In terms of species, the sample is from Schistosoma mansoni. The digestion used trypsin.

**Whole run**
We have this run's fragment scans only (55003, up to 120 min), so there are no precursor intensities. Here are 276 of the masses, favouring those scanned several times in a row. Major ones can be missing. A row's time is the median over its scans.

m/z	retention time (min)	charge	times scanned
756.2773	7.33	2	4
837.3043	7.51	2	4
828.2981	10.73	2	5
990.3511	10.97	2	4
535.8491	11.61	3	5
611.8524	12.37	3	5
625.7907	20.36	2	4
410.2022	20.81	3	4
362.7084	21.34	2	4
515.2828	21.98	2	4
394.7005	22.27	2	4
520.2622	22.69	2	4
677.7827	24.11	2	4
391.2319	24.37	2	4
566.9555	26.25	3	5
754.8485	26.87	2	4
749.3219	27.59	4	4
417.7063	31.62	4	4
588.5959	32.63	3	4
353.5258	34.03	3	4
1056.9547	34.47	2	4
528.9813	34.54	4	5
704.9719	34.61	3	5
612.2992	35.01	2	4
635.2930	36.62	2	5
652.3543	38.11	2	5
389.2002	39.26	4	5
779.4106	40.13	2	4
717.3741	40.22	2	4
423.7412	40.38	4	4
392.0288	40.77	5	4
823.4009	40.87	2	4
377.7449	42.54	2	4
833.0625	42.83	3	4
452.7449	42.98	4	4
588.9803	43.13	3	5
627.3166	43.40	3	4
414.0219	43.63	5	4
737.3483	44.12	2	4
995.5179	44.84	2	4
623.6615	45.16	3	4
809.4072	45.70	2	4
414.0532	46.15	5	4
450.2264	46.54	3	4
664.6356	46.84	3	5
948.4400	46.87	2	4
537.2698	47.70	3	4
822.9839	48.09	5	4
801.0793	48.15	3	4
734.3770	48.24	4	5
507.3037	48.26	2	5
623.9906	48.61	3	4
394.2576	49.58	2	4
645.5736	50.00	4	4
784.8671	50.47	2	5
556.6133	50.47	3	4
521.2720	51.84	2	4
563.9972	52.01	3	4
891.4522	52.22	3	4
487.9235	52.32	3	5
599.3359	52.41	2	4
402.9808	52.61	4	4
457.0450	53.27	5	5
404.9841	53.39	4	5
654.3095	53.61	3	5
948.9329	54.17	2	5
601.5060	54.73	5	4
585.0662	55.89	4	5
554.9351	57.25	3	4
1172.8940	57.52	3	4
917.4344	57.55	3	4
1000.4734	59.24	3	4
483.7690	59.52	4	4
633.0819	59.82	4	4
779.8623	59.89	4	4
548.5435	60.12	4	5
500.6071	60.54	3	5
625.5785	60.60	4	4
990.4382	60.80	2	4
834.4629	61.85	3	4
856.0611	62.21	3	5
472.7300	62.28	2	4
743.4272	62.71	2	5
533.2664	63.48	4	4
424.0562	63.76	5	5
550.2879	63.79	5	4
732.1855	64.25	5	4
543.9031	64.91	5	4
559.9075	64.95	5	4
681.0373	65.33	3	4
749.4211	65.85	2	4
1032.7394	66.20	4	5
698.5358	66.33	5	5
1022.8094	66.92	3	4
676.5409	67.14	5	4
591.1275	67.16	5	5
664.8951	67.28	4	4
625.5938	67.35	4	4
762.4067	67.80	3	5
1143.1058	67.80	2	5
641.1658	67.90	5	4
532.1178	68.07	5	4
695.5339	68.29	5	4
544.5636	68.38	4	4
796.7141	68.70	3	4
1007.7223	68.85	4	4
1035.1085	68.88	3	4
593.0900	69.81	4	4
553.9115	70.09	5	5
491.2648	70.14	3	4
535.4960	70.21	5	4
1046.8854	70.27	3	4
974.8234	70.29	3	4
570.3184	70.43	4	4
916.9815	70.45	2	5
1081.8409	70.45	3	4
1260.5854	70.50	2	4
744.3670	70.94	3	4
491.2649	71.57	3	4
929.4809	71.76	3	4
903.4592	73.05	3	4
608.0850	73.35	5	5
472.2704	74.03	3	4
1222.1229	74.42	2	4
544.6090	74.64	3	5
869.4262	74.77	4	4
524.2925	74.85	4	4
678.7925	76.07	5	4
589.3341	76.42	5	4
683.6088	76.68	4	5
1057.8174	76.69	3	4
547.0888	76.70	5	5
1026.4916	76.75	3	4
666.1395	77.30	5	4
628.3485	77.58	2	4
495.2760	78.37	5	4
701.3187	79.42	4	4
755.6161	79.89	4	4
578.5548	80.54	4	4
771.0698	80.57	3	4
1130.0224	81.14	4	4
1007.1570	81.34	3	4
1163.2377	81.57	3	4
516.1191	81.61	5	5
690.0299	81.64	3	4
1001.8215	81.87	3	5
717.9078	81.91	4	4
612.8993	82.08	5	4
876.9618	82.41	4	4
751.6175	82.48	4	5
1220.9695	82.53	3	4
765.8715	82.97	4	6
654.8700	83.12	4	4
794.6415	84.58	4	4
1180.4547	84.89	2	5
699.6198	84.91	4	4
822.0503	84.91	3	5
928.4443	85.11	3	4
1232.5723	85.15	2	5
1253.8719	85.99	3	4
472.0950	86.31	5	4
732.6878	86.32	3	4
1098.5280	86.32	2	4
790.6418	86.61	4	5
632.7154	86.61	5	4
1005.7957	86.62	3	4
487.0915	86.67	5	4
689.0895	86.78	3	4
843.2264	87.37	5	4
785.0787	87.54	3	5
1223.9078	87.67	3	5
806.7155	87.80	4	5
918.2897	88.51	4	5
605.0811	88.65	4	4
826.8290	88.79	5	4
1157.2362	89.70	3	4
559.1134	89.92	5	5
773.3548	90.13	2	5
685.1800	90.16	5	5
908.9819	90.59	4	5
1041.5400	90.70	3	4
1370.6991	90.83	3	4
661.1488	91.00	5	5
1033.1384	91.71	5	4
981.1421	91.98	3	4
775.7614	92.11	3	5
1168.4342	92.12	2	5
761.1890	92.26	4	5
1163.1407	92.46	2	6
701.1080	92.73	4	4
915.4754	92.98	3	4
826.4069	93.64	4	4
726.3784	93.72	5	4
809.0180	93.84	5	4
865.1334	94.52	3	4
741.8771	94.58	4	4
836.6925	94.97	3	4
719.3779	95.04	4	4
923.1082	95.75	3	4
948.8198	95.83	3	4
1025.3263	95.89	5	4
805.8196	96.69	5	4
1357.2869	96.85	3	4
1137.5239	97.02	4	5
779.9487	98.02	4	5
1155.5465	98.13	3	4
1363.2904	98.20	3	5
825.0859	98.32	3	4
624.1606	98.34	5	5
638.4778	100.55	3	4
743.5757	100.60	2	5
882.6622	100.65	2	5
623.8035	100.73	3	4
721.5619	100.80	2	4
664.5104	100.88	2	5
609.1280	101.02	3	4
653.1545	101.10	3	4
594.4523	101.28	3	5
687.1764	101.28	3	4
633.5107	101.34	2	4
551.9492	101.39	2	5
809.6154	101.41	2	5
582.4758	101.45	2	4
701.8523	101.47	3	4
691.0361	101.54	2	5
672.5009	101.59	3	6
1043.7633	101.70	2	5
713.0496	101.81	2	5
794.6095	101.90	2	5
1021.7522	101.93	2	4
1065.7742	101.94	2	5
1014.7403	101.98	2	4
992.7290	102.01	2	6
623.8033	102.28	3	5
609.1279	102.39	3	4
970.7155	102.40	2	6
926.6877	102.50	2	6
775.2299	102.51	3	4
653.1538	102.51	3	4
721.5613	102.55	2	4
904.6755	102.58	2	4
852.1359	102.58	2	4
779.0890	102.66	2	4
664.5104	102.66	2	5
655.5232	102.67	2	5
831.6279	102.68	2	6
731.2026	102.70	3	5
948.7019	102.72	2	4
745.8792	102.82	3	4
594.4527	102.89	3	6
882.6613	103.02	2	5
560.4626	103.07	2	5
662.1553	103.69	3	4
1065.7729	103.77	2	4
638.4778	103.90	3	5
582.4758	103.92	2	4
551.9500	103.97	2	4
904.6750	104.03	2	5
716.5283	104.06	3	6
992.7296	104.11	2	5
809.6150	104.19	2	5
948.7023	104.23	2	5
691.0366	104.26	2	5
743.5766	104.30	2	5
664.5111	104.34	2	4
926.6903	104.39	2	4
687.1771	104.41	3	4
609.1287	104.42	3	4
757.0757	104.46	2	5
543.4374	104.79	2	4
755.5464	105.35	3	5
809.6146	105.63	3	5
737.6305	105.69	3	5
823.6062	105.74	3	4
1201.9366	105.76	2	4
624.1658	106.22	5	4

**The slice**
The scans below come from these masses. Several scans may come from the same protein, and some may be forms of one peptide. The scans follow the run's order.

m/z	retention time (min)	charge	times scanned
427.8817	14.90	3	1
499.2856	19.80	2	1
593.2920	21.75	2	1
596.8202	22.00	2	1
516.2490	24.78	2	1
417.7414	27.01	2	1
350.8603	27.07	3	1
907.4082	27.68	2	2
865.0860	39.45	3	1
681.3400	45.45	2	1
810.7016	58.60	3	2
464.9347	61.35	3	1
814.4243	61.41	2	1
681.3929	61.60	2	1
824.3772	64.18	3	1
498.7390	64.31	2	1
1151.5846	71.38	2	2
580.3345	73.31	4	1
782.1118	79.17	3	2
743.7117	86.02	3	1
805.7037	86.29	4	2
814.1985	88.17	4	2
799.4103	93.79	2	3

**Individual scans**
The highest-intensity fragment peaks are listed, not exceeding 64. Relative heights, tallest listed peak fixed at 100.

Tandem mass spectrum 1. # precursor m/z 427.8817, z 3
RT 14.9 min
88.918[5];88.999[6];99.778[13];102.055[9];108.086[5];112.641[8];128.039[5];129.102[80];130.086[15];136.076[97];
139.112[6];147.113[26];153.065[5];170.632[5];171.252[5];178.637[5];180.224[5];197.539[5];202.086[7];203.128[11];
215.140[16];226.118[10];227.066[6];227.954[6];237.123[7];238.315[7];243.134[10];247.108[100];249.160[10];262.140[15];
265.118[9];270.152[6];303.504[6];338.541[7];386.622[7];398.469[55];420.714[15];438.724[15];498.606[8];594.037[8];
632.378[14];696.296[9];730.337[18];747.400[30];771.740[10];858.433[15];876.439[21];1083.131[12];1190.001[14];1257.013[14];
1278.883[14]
Identified fragments: 147.113: y1, 262.140: y2, 632.378: y5, 747.400: y6, 876.439: y7, 438.724: y7^2, 129.102: y1-H2O, 130.086: y1-NH3, 858.433: y7-H2O, 102.055: a1, 265.118: a2, 136.076: imm(Y)
Proposed sequence: EYIEDNKKDK, confident
From: a variant or close relative of Antigen 10-3 (P13492)

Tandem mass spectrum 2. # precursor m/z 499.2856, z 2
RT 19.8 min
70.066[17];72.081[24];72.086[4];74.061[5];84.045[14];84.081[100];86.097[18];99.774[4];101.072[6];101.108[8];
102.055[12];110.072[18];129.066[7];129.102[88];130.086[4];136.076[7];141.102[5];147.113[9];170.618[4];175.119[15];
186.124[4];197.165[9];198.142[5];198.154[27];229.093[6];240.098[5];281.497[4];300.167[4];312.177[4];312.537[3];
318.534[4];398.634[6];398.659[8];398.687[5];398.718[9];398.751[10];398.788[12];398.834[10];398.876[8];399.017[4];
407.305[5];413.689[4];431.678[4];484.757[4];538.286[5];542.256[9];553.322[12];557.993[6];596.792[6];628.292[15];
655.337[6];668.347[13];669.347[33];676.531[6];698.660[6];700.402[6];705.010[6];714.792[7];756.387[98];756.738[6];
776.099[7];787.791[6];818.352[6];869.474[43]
Identified fragments: 147.113: y1, 542.256: y4, 655.337: y5, 756.387: y6, 869.474: y7, 129.102: y1-H2O, 130.086: y1-NH3, 101.108: a1, 74.061: imm(T), 84.045: imm(E-H2O), 84.081: imm(K-NH3), 86.097: imm(L/I), 102.055: imm(E), 110.072: imm(H)
Proposed sequence: KLTIEHEK, leaning; else KITIEHEK, doubtful
From: Putative dynactin subunit 3 (Dynactin light chain p24) (A0A3Q0KML8)

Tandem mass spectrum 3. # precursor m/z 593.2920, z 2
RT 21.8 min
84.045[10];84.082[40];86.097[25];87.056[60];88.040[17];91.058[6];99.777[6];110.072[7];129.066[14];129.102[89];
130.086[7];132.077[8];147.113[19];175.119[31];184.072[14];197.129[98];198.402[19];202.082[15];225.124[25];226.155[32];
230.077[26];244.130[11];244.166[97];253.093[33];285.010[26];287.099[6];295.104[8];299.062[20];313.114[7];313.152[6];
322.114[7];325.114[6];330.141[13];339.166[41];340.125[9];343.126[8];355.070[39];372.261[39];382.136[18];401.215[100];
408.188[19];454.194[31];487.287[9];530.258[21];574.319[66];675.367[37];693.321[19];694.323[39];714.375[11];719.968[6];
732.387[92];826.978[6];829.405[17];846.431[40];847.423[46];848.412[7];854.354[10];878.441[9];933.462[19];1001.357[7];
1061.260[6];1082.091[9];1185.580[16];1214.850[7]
Identified fragments: 147.113: y1, 244.166: y2, 372.261: y3, 487.287: y4, 574.319: y5, 675.367: y6, 732.387: y7, 847.423: y8, 225.124: b2, 339.166: b3, 454.194: b4, 129.102: y1-H2O, 130.086: y1-NH3, 226.155: y2-H2O, 714.375: y7-H2O, 829.405: y8-H2O, 84.045: a1, 197.129: a2, 1185.580: parent, 202.082: internal ND-CO, 230.077: internal ND, 244.130: internal DK, 287.099: internal NDG, 84.082: imm(K-NH3), 86.097: imm(L/I), 87.056: imm(N), 88.040: imm(D)
Proposed sequence: (-17.03)-QINDGTSDKPK, confident
From: Antigen 10-3 (P13492)

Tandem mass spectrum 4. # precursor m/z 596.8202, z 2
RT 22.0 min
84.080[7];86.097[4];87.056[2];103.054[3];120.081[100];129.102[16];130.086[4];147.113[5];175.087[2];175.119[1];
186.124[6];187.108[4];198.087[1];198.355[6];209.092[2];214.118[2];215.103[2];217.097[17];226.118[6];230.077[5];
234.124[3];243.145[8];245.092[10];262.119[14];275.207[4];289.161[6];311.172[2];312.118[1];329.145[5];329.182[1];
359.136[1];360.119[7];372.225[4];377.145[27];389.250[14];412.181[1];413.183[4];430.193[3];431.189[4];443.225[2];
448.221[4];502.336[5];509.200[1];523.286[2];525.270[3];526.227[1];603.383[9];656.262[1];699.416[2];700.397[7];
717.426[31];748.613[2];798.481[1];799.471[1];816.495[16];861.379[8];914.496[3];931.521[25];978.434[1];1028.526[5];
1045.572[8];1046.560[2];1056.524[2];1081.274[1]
Identified fragments: 147.113: y1, 275.207: y2, 389.250: y3, 502.336: y4, 603.383: y5, 717.426: y6, 816.495: y7, 931.521: y8, 1045.572: y9, 523.286: y9^2, 262.119: b2, 377.145: b3, 129.102: y1-H2O, 130.086: y1-NH3, 372.225: y3-NH3, 699.416: y6-H2O, 700.397: y6-NH3, 798.481: y7-H2O, 799.471: y7-NH3, 914.496: y8-NH3, 245.092: b2-NH3, 359.136: b3-H2O, 360.119: b3-NH3, 234.124: a2, 186.124: internal VN-CO, 187.108: internal DV-CO, 214.118: internal VN, 215.103: internal DV, 230.077: internal ND, 243.145: internal NK, 311.172: internal NTI-H2O, 329.145: internal NDV, 329.182: internal NTI, 430.193: internal DVNT, 443.225: internal NTIN, 84.080: imm(K-NH3), 86.097: imm(L/I), 87.056: imm(N), 120.081: imm(F)
Proposed sequence: FNDVNTINKK, confident
From: Antigen 10-3 (P13492)

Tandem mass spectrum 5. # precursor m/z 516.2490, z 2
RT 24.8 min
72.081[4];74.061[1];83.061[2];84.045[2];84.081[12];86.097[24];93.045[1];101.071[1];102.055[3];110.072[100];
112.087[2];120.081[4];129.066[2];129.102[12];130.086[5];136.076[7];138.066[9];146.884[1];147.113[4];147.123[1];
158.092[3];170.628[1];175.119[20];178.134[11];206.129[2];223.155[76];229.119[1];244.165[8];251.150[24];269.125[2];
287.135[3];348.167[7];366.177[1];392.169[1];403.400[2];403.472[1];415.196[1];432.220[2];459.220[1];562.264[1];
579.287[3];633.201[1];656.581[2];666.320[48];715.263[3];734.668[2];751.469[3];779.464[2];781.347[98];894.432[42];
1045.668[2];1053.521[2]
Identified fragments: 175.119: y1, 432.220: y4, 579.287: y5, 666.320: y6, 781.347: y7, 894.432: y8, 251.150: b2, 366.177: b3, 158.092: y1-NH3, 287.135: y2-NH3, 415.196: y4-NH3, 562.264: y5-NH3, 348.167: b3-H2O, 223.155: a2, 101.071: internal GA-CO, 129.066: internal GA, 229.119: internal ID, 84.045: imm(E-H2O), 86.097: imm(L/I), 102.055: imm(E), 110.072: imm(H), 112.087: imm(R-NH3), 120.081: imm(F)
Proposed sequence: HIDSFGAER, confident
From: Elongation factor 1-beta, putative (A0A3Q0KDY8)

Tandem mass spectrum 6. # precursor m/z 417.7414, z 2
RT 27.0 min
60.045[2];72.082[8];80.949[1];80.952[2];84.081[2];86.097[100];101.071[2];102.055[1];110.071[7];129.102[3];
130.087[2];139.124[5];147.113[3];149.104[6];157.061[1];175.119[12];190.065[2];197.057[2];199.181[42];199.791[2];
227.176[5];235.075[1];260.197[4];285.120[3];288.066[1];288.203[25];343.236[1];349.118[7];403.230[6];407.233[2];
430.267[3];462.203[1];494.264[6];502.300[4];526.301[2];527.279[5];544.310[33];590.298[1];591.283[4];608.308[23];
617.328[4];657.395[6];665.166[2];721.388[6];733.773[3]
Identified fragments: 147.113: y1, 260.197: y2, 407.233: y3, 494.264: y4, 608.308: y5, 721.388: y6, 227.176: b2, 129.102: y1-H2O, 130.087: y1-NH3, 343.236: y3-CH4SO, 430.267: y4-CH4SO, 544.310: y5-CH4SO, 590.298: y5-H2O, 591.283: y5-NH3, 657.395: y6-CH4SO, 199.181: a2, 235.075: internal SM(+15.99), 349.118: internal NSM(+15.99), 462.203: internal INSM(+15.99), 60.045: imm(S), 84.081: imm(K-NH3), 86.097: imm(L/I)
Proposed sequence: LINSM(+15.99)LK, confident
From: Antigen 10-3 (P13492)

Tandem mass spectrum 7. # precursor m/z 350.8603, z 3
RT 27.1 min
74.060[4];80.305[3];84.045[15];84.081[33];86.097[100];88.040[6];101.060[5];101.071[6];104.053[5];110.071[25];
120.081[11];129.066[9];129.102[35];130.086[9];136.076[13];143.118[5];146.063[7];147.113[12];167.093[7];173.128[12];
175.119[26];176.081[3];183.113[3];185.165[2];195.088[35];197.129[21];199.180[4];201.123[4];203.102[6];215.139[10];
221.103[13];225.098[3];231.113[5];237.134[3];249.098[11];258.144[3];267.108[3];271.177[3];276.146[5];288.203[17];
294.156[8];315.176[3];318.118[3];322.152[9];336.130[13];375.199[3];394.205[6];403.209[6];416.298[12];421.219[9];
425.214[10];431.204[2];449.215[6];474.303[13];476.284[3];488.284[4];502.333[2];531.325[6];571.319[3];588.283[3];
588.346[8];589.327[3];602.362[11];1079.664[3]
Identified fragments: 175.119: y1, 288.203: y2, 416.298: y3, 531.325: y4, 602.362: y5, 249.098: b2, 336.130: b3, 449.215: b4, 271.177: y2-NH3, 318.118: b3-H2O, 431.204: b4-H2O, 84.045: a1, 221.103: a2, 421.219: a4, 173.128: internal SL-CO, 183.113: internal SL-H2O, 201.123: internal SL, 225.098: internal HS, 84.081: imm(K-NH3), 86.097: imm(L/I), 88.040: imm(D), 101.071: imm(Q), 110.071: imm(H)
Proposed sequence: (-17.03)-QHSLADKIR, confident
From: Putative aquaporin-3 (G4V740)

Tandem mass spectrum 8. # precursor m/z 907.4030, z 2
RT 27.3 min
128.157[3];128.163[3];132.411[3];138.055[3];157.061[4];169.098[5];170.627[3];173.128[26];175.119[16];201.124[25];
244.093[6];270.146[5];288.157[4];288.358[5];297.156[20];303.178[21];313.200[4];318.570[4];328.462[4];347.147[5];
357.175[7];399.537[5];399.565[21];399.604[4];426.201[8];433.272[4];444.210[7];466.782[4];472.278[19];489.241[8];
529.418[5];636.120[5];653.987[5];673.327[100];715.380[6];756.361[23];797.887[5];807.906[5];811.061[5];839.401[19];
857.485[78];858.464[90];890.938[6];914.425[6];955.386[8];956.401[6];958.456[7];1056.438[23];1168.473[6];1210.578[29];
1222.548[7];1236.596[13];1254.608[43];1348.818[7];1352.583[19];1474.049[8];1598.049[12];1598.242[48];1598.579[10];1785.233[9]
Identified fragments: 175.119: y1, 303.178: y2, 489.241: y4, 673.327: y6, 955.386: y8, 1056.438: y9, 1352.583: y12, 201.124: b2, 288.157: b3, 756.361: y7-H3PO4, 958.456: y9-H3PO4, 1254.608: y12-H3PO4, 270.146: b3-H2O, 357.175: b4-H2O, 444.210: b5-H2O, 173.128: a2, 297.156: internal PAQ
Proposed sequence: SISSSPAQTTT(+79.97)PSGEQR, confident
From: Putative aquaporin-3 (G4V740)

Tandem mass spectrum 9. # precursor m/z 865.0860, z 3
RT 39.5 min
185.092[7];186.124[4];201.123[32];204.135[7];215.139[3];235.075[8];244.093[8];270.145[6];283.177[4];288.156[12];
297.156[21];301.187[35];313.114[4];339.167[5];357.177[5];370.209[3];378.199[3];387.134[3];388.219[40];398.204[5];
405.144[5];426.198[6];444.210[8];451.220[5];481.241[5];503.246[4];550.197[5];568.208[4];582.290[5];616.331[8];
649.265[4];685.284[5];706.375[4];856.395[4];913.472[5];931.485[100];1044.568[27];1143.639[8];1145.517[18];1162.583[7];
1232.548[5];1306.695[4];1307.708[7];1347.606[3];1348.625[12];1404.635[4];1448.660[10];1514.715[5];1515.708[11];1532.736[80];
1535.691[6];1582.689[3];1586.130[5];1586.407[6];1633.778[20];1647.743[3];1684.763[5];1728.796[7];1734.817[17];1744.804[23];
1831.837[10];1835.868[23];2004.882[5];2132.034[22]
Relative to scan 8, the neutral mass is about 779.44 Da heavier. The peaks in common include that scan's b2 and b3. Shifted by that mass: that scan's y8 to 1734.817 (y16 here), y9 to 1835.868 (y17 here), y12 to 2132.034 (y20 here).
Identified fragments: 204.135: y2, 301.187: y3, 388.219: y4, 503.246: y5, 616.331: y6, 1162.583: y10, 1532.736: y14, 1633.778: y15, 1734.817: y16, 1835.868: y17, 2132.034: y20, 201.123: b2, 288.156: b3, 186.124: y2-H2O, 283.177: y3-H2O, 370.209: y4-H2O, 1514.715: y14-H2O, 1515.708: y14-NH3, 270.145: b3-H2O, 357.177: b4-H2O, 444.210: b5-H2O, 185.092: internal SP, 297.156: internal PAQ, 398.204: internal PAQT
Proposed sequence: SISSSPAQTTTPSGEQRFDLDSPGK, confident
From: Putative aquaporin-3 (G4V740)

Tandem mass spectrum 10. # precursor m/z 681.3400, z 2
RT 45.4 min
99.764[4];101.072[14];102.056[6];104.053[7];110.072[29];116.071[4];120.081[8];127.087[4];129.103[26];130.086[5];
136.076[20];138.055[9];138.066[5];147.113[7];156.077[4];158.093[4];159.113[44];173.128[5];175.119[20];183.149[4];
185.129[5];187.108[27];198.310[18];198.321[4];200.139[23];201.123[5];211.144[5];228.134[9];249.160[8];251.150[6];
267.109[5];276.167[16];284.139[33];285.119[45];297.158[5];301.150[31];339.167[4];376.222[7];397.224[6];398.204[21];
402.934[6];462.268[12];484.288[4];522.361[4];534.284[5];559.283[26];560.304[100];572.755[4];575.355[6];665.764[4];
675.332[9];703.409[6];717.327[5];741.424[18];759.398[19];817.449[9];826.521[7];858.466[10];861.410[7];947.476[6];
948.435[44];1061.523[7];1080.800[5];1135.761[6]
Identified fragments: 147.113: y1, 376.222: y3, 560.304: y5, 675.332: y6, 861.410: y7, 948.435: y8, 1061.523: y9, 187.108: b2, 301.150: b3, 129.103: y1-H2O, 130.086: y1-NH3, 159.113: a2, 101.072: imm(Q)
Proposed sequence: SVNLSWDPSTQK, confident
From: Putative fuse-binding protein-interacting repressor siahbp1 (A0A3Q0KCG1)
Likely also present: VRVEISGLNEQNQISVTR, charge 3, m/z 681.37; its peaks: 175.119: y1, 276.167: y2, 462.268: y4, 484.288: b4, 575.355: y5, 703.409: y6, 741.424: b7, 817.449: y7

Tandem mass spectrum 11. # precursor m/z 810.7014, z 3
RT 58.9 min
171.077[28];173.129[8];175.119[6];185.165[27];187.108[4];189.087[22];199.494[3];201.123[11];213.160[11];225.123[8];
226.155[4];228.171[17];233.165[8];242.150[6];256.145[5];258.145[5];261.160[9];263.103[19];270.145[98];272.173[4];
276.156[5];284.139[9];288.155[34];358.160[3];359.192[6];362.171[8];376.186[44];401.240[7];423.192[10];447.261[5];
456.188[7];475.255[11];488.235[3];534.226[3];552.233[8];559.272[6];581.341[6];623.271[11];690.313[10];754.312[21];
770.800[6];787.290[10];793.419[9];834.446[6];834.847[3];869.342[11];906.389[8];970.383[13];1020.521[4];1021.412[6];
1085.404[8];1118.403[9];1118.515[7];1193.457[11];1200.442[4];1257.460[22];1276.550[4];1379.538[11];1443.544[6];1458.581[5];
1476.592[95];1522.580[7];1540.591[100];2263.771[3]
Identified fragments: 276.156: y2, 423.192: y3, 552.233: y4, 623.271: y5, 754.312: y6, 869.342: y7, 970.383: y8, 1085.404: y9, 1200.442: y10, 1257.460: y11, 1443.544: y12, 1540.591: y13, 770.800: y13^2, 834.847: y14^2, 189.087: b2, 288.155: b3, 401.240: b4, 258.145: y2-H2O, 359.192: y3-CH4SO, 488.235: y4-CH4SO, 534.226: y4-H2O, 559.272: y5-CH4SO, 690.313: y6-CH4SO, 906.389: y8-CH4SO, 1021.412: y9-CH4SO, 1193.457: y11-CH4SO, 1379.538: y12-CH4SO, 1476.592: y13-CH4SO, 1522.580: y13-H2O, 171.077: b2-H2O, 270.145: b3-H2O, 173.129: internal TV-CO, 185.165: internal VI-CO, 201.123: internal TV, 213.160: internal VI, 226.155: internal KP, 228.171: internal VK, 233.165: internal IF-CO, 256.145: internal PW-CO, 261.160: internal IF, 263.103: internal FD, 284.139: internal PW, 362.171: internal FDV, 376.186: internal IFD, 456.188: internal PWGD, 475.255: internal VIFD
Proposed sequence: STVIFDVKPWGDDTDMAEM(+15.99)EK, confident
From: Elongation factor 1-beta, putative (A0A3Q0KDY8)

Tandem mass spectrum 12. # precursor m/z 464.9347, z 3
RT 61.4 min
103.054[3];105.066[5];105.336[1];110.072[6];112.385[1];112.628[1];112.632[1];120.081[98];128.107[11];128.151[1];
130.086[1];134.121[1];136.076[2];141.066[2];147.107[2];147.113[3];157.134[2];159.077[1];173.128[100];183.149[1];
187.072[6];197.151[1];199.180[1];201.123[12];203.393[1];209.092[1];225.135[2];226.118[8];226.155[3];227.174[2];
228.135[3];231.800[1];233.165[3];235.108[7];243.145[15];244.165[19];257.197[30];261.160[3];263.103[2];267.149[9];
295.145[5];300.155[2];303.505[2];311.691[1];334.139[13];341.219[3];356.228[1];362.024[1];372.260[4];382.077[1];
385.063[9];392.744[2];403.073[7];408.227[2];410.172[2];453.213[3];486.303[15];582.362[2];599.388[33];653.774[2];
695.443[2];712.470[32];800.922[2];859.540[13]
Identified fragments: 147.113: y1, 244.165: y2, 372.260: y3, 486.303: y4, 599.388: y5, 712.470: y6, 859.540: y7, 201.123: b2, 130.086: y1-NH3, 226.155: y2-H2O, 582.362: y5-NH3, 695.443: y6-NH3, 173.128: a2, 159.077: internal AD-CO, 187.072: internal AD, 199.180: internal LI-CO, 227.174: internal LI, 228.135: internal IN, 233.165: internal FL-CO, 235.108: internal DF-CO, 243.145: internal NK, 261.160: internal FL, 263.103: internal DF, 267.149: internal FF-CO, 295.145: internal FF, 300.155: internal IAD, 334.139: internal ADF, 341.219: internal LIN, 356.228: internal INK, 408.227: internal FFL, 410.172: internal DFF, 120.081: imm(F)
Proposed sequence: SIADFFLINKPK, confident
From: a variant or close relative of Antigen 10-3 (P13492)

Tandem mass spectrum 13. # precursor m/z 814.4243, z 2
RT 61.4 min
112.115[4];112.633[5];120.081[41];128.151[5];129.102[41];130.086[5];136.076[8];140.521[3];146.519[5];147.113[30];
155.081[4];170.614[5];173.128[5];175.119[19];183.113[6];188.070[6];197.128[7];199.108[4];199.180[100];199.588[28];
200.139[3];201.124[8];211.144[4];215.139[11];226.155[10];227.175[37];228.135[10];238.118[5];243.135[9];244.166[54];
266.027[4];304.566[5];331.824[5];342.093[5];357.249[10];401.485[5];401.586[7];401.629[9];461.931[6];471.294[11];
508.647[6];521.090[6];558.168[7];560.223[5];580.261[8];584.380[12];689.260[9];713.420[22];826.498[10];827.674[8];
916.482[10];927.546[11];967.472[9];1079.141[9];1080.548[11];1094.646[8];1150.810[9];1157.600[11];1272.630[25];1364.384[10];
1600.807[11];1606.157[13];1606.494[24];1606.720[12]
Identified fragments: 147.113: y1, 244.166: y2, 357.249: y3, 471.294: y4, 584.380: y5, 713.420: y6, 826.498: y7, 927.546: y8, 1157.600: y10, 1272.630: y11, 227.175: b2, 129.102: y1-H2O, 130.086: y1-NH3, 226.155: y2-H2O, 199.180: a2, 197.128: internal TL-H2O, 200.139: internal LN-CO, 211.144: internal LP, 215.139: internal TL, 228.135: internal LN, 243.135: internal LE
Proposed sequence: LLEDDDTLELNLPK, confident
From: Antigen 10-3 (P13492)

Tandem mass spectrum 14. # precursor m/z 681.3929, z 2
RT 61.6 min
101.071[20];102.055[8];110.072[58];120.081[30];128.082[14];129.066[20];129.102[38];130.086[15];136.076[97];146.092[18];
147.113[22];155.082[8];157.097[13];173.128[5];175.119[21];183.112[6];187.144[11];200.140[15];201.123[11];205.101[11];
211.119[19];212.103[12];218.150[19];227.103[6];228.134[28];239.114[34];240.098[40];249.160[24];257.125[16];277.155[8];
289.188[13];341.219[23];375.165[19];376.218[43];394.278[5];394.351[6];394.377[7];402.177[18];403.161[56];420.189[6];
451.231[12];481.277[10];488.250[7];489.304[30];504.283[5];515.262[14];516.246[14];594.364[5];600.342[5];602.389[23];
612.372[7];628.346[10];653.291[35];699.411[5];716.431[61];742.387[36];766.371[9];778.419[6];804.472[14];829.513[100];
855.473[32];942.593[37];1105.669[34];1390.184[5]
Identified fragments: 147.113: y1, 218.150: y2, 289.188: y3, 376.218: y4, 489.304: y5, 602.389: y6, 716.431: y7, 829.513: y8, 942.593: y9, 1105.669: y10, 257.125: b2, 420.189: b3, 129.102: y1-H2O, 130.086: y1-NH3, 200.140: y2-H2O, 201.123: y2-NH3, 699.411: y7-NH3, 239.114: b2-H2O, 240.098: b2-NH3, 402.177: b3-H2O, 403.161: b3-NH3, 515.262: b4-H2O, 516.246: b4-NH3, 628.346: b5-H2O, 742.387: b6-H2O, 855.473: b7-H2O, 101.071: a1, 228.134: internal IN, 249.160: internal YI-CO, 277.155: internal YI, 341.219: internal IIN, 504.283: internal YIIN, 136.076: imm(Y)
Proposed sequence: QQYIINILSAAK, confident
From: SH3 domain-binding glutamic acid-rich-like protein (G4M0V9)

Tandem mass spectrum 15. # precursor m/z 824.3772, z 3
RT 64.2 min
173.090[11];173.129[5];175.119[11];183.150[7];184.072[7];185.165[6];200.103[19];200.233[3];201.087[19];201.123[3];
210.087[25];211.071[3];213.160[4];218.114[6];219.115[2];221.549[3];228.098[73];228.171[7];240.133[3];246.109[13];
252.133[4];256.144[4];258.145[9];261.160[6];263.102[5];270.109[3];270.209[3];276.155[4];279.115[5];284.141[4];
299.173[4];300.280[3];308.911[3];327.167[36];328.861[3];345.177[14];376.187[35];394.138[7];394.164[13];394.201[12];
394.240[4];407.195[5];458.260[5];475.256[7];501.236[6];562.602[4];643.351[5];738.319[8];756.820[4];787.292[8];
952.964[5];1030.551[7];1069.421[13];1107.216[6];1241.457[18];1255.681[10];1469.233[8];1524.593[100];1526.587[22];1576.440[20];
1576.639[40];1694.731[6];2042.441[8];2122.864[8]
Identified fragments: 276.155: y2, 407.195: y3, 738.319: y6, 1069.421: y9, 1241.457: y11, 1524.593: y13, 246.109: b2, 345.177: b3, 458.260: b4, 258.145: y2-H2O, 228.098: b2-H2O, 327.167: b3-H2O, 218.114: a2, 173.090: internal AE-CO, 173.129: internal TV-CO, 185.165: internal VI-CO, 201.087: internal AE, 201.123: internal TV, 213.160: internal VI, 228.171: internal VK, 256.144: internal PW-CO, 261.160: internal IF, 263.102: internal FD, 284.141: internal PW, 376.187: internal IFD, 475.256: internal VIFD, 219.115: a2+i
Proposed sequence: (+57.02)-STVIFDVKPWGDDTDMAEMEK, tentative
From: Elongation factor 1-beta, putative (A0A3Q0KDY8), if the peptide is right

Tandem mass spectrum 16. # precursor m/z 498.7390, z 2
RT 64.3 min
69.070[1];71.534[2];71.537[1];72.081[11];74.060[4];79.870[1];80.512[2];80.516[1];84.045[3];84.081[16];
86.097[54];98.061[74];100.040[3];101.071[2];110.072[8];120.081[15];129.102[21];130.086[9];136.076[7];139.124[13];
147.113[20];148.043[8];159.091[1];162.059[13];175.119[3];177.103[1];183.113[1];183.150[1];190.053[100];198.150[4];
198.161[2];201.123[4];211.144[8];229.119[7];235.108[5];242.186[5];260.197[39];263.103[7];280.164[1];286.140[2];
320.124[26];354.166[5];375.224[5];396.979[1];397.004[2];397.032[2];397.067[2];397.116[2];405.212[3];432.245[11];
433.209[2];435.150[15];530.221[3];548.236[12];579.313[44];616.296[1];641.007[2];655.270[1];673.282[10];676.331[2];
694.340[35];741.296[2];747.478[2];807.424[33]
Identified fragments: 147.113: y1, 260.197: y2, 375.224: y3, 432.245: y4, 579.313: y5, 694.340: y6, 807.424: y7, 190.053: b1, 129.102: y1-H2O, 130.086: y1-NH3, 242.186: y2-H2O, 676.331: y6-H2O, 354.166: b3-CH4SO, 673.282: b6-CH4SO, 162.059: a1, 201.123: internal ID-CO, 229.119: internal ID, 235.108: internal DF-CO, 263.103: internal DF, 286.140: internal GDL, 320.124: internal DFG, 433.209: internal IDFG, 435.150: internal DFGD, 84.081: imm(K-NH3), 86.097: imm(L/I), 120.081: imm(F)
Proposed sequence: (+42.01)-M(+15.99)IDFGDLK, confident
From: Elongation factor 1-beta, putative (A0A3Q0KDY8)

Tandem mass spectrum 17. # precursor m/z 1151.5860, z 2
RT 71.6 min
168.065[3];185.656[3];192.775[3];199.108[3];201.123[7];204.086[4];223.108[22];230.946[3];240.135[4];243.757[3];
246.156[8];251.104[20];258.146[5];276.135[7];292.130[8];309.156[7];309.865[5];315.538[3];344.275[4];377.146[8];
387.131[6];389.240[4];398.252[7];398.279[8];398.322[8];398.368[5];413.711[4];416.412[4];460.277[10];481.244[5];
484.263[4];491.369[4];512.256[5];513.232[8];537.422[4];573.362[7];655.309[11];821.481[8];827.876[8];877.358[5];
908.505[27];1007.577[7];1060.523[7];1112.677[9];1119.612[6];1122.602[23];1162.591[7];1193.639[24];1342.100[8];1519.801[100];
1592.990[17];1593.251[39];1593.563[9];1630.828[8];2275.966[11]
Identified fragments: 389.240: y3, 460.277: y4, 573.362: y5, 821.481: y7, 908.505: y8, 1007.577: y9, 1122.602: y10, 1193.639: y11, 1519.801: y14, 251.104: b2, 655.309: b6, 258.146: y2-H2O, 1630.828: y15-NH3, 223.108: a2, 199.108: internal PT, 201.123: internal IS, 276.135: internal FQ, 292.130: internal SGF, 513.232: internal PTQAD
Proposed sequence: SYISGFQPTQADVSTFIALEK, confident
From: Elongation factor 1-beta, putative (A0A3Q0KDY8)

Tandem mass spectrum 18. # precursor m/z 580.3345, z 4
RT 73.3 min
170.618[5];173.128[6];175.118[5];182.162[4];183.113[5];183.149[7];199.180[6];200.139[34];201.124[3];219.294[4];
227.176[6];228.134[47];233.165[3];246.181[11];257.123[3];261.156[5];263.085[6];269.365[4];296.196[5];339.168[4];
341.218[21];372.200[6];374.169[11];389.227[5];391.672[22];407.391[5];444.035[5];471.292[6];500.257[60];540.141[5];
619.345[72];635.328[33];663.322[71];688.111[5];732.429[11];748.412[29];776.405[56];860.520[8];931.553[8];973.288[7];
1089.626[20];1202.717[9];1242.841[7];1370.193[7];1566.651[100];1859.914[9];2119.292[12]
Identified fragments: 246.181: y2, 619.345: y5, 732.429: y6, 860.520: y7, 931.553: y8, 1089.626: y10, 1202.717: y11, 372.200: b3, 500.257: b4, 663.322: b5, 776.405: b6, 635.328: a5, 748.412: a6, 173.128: internal LS-CO, 183.113: internal LS-H2O, 199.180: internal II-CO, 200.139: internal AK, 201.124: internal LS, 227.176: internal II, 228.134: internal IN, 257.123: internal QQ, 341.218: internal IIN, 374.169: internal PFE
Proposed sequence: SRQQYIINILSAAKIPFEVK, confident
From: SH3 domain-binding glutamic acid-rich-like protein (G4M0V9)

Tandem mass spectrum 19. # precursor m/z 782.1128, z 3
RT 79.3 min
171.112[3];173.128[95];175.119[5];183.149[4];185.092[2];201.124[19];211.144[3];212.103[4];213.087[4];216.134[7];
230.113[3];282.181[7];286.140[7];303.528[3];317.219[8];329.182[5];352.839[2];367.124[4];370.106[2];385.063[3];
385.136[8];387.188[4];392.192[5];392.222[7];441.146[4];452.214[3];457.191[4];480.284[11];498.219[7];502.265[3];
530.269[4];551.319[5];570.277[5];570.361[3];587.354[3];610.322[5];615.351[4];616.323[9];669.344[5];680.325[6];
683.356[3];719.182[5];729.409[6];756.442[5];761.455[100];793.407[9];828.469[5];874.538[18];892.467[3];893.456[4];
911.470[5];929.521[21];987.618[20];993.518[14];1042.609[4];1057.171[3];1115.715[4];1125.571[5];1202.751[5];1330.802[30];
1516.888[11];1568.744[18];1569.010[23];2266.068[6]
Identified fragments: 317.219: y3, 480.284: y4, 551.319: y5, 761.455: y7, 874.538: y8, 987.618: y9, 1115.715: y10, 1202.751: y11, 1330.802: y13, 1516.888: y14, 201.124: b2, 329.182: b3, 1125.571: b11-NH3, 173.128: a2, 171.112: internal GL, 183.149: internal IP-CO, 211.144: internal IP, 212.103: internal QT-H2O, 216.134: internal SK, 230.113: internal QT, 282.181: internal PLA, 286.140: internal DGL, 387.188: internal TDGL, 502.265: internal PLAYG, 615.351: internal PLAYGI
Proposed sequence: SIQTDGLLWGASKLIPLAYGIK, confident
From: Elongation factor 1-beta, putative (A0A3Q0KDY8)

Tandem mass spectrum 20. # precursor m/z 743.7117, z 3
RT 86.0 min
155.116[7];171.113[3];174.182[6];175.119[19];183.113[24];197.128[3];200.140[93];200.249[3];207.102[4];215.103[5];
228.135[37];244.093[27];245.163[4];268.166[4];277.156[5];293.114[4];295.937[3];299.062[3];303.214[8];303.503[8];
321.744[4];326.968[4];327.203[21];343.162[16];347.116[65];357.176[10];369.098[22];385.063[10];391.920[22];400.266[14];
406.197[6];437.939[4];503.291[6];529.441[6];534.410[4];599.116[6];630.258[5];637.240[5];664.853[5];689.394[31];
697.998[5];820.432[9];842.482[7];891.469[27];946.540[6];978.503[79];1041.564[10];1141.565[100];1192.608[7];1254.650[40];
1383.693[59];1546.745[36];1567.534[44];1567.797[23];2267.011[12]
Identified fragments: 175.119: y1, 303.214: y2, 503.291: y4, 689.394: y6, 820.432: y7, 891.469: y8, 978.503: y9, 1141.565: y10, 1254.650: y11, 1383.693: y12, 1546.745: y13, 228.135: b2, 327.203: b3, 200.140: a2, 171.113: internal VA, 215.103: internal VD, 244.093: internal DQ, 277.156: internal LY, 293.114: internal YE, 343.162: internal VDQ, 357.176: internal DQL, 406.197: internal LYE
Proposed sequence: NLVDQLYELYSAMSVAEKR, confident
From: Putative dynactin subunit 3 (Dynactin light chain p24) (A0A3Q0KML8)

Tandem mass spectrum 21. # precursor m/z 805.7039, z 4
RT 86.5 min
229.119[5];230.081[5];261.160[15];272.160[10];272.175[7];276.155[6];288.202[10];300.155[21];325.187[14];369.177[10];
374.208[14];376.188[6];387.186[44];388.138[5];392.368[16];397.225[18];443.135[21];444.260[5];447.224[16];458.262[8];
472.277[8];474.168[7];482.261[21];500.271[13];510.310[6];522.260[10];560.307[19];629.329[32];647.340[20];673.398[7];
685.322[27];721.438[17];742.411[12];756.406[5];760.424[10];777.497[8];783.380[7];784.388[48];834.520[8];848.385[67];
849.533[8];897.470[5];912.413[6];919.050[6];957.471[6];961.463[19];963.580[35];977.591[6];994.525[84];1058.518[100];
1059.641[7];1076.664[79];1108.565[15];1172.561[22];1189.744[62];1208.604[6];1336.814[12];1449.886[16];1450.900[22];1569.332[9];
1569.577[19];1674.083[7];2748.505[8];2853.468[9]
Identified fragments: 276.155: y2, 522.260: y4, 685.322: y5, 848.385: y6, 961.463: y7, 1058.518: y8, 1172.561: y9, 272.160: b3, 387.186: b4, 500.271: b5, 647.340: b6, 760.424: b7, 458.262: y4-CH4SO, 784.388: y6-CH4SO, 897.470: y7-CH4SO, 994.525: y8-CH4SO, 1108.565: y9-CH4SO, 369.177: b4-H2O, 482.261: b5-H2O, 629.329: b6-H2O, 742.411: b7-H2O, 472.277: a5, 300.155: internal IAD, 325.187: internal NPL, 374.208: internal PLY, 376.188: internal DIF, 397.225: internal PLW, 447.224: internal ADIF, 474.168: internal YYM(+15.99), 510.310: internal PLWI, 721.438: internal PKVPLW, 783.380: internal PLYYM(+15.99)V
Proposed sequence: SIADIFLINKPKVPLWIVNPLYYM(+15.99)VEK, fairly confident
From: Antigen 10-3 (P13492)

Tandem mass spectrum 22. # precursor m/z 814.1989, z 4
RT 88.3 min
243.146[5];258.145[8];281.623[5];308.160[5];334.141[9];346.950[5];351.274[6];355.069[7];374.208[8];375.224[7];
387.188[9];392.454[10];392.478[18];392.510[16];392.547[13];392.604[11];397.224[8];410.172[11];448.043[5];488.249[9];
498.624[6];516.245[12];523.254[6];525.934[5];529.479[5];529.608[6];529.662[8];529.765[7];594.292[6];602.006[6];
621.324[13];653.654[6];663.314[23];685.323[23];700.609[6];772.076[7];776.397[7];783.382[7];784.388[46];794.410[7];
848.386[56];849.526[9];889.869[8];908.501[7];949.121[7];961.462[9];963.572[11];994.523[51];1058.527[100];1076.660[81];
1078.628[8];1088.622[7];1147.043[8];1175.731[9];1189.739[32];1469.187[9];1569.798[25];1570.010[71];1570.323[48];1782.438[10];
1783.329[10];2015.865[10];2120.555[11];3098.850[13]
Identified fragments: 375.224: y3, 685.323: y5, 848.386: y6, 961.462: y7, 1058.527: y8, 529.765: y8^2, 387.188: b4, 794.410: b7, 258.145: y2-H2O, 621.324: y5-CH4SO, 784.388: y6-CH4SO, 994.523: y8-CH4SO, 516.245: b5-H2O, 663.314: b6-H2O, 776.397: b7-H2O, 334.141: internal ADF, 374.208: internal PLY, 397.224: internal PLW, 410.172: internal DFF, 488.249: internal NPLY, 523.254: internal DFFL
Proposed sequence: SIADFFLINKPKVPLWIVNPLYYM(+15.99)VEK, fairly confident
From: a variant or close relative of Antigen 10-3 (P13492)

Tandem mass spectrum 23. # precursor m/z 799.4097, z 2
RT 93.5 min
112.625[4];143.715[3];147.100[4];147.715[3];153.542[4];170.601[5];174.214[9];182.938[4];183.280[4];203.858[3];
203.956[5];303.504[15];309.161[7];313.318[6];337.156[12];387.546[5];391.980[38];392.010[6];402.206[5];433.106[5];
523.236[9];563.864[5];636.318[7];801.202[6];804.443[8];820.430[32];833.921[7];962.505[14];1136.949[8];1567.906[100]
Identified fragments: 962.505: y9, 636.318: b5, 402.206: b7-NH3^2
Proposed sequence: FRANFLAGNVETMK, tentative
From: Exocyst complex component 5 (A0A3Q0KPF0), if the peptide is right

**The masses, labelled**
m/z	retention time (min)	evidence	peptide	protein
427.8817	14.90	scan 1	EYIEDNKKDK	a variant or close relative of Antigen 10-3 (P13492)
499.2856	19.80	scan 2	KLTIEHEK (I or L uncertain)	Putative dynactin subunit 3 (Dynactin light chain p24) (A0A3Q0KML8)
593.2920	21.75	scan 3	(-17.03)-QINDGTSDKPK	Antigen 10-3 (P13492)
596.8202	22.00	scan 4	FNDVNTINKK	Antigen 10-3 (P13492)
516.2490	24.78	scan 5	HIDSFGAER	Elongation factor 1-beta, putative (A0A3Q0KDY8)
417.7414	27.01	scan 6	LINSM(+15.99)LK	Antigen 10-3 (P13492)
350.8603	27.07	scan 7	(-17.03)-QHSLADKIR	Putative aquaporin-3 (G4V740)
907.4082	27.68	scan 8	SISSSPAQTTT(+79.97)PSGEQR	Putative aquaporin-3 (G4V740)
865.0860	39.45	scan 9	SISSSPAQTTTPSGEQRFDLDSPGK	Putative aquaporin-3 (G4V740)
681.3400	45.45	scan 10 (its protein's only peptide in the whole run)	SVNLSWDPSTQK	Putative fuse-binding protein-interacting repressor siahbp1 (A0A3Q0KCG1) (rests on one peptide)
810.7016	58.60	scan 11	STVIFDVKPWGDDTDMAEM(+15.99)EK	Elongation factor 1-beta, putative (A0A3Q0KDY8)
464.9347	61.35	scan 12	SIADFFLINKPK	a variant or close relative of Antigen 10-3 (P13492)
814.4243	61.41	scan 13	LLEDDDTLELNLPK	Antigen 10-3 (P13492)
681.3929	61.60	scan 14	QQYIINILSAAK	SH3 domain-binding glutamic acid-rich-like protein (G4M0V9)
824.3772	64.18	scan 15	(+57.02)-STVIFDVKPWGDDTDMAEMEK (only a guess)	Elongation factor 1-beta, putative (A0A3Q0KDY8), if the peptide is right
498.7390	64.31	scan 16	(+42.01)-M(+15.99)IDFGDLK	Elongation factor 1-beta, putative (A0A3Q0KDY8)
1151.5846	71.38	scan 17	SYISGFQPTQADVSTFIALEK	Elongation factor 1-beta, putative (A0A3Q0KDY8)
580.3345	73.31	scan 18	SRQQYIINILSAAKIPFEVK	SH3 domain-binding glutamic acid-rich-like protein (G4M0V9)
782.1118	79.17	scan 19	SIQTDGLLWGASKLIPLAYGIK	Elongation factor 1-beta, putative (A0A3Q0KDY8)
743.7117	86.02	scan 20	NLVDQLYELYSAMSVAEKR	Putative dynactin subunit 3 (Dynactin light chain p24) (A0A3Q0KML8)
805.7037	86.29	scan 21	SIADIFLINKPKVPLWIVNPLYYM(+15.99)VEK	Antigen 10-3 (P13492)
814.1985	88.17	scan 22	SIADFFLINKPKVPLWIVNPLYYM(+15.99)VEK	a variant or close relative of Antigen 10-3 (P13492)
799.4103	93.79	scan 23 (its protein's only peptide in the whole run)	FRANFLAGNVETMK (uncertain)	Exocyst complex component 5 (A0A3Q0KPF0), if the peptide is right (rests on one peptide)

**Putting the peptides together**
- Scans 1, 3, 4, 6, 12, 13, 21 and 22: 8 peptides of Antigen 10-3 (P13492) or of its close relatives.
- Scans 2 and 20: 2 peptides of Putative dynactin subunit 3 (Dynactin light chain p24) (A0A3Q0KML8). These scans cover residues 26-52 of its 185 residues.
- Scans 5, 11, 16, 17 and 19: 5 peptides of Elongation factor 1-beta, putative (A0A3Q0KDY8). These scans cover residues 1-8, 24-44, 59-67, 129-149 and 153-174 of its 214 residues. Scan 15 may belong here too.
- Scans 7, 8 and 9: 3 peptides of Putative aquaporin-3 (G4V740). These scans cover residues 15-23 and 283-307 of its 317 residues.
- Scans 14 and 18: 2 peptides of SH3 domain-binding glutamic acid-rich-like protein (G4M0V9). These scans cover residues 18-37 of its 106 residues.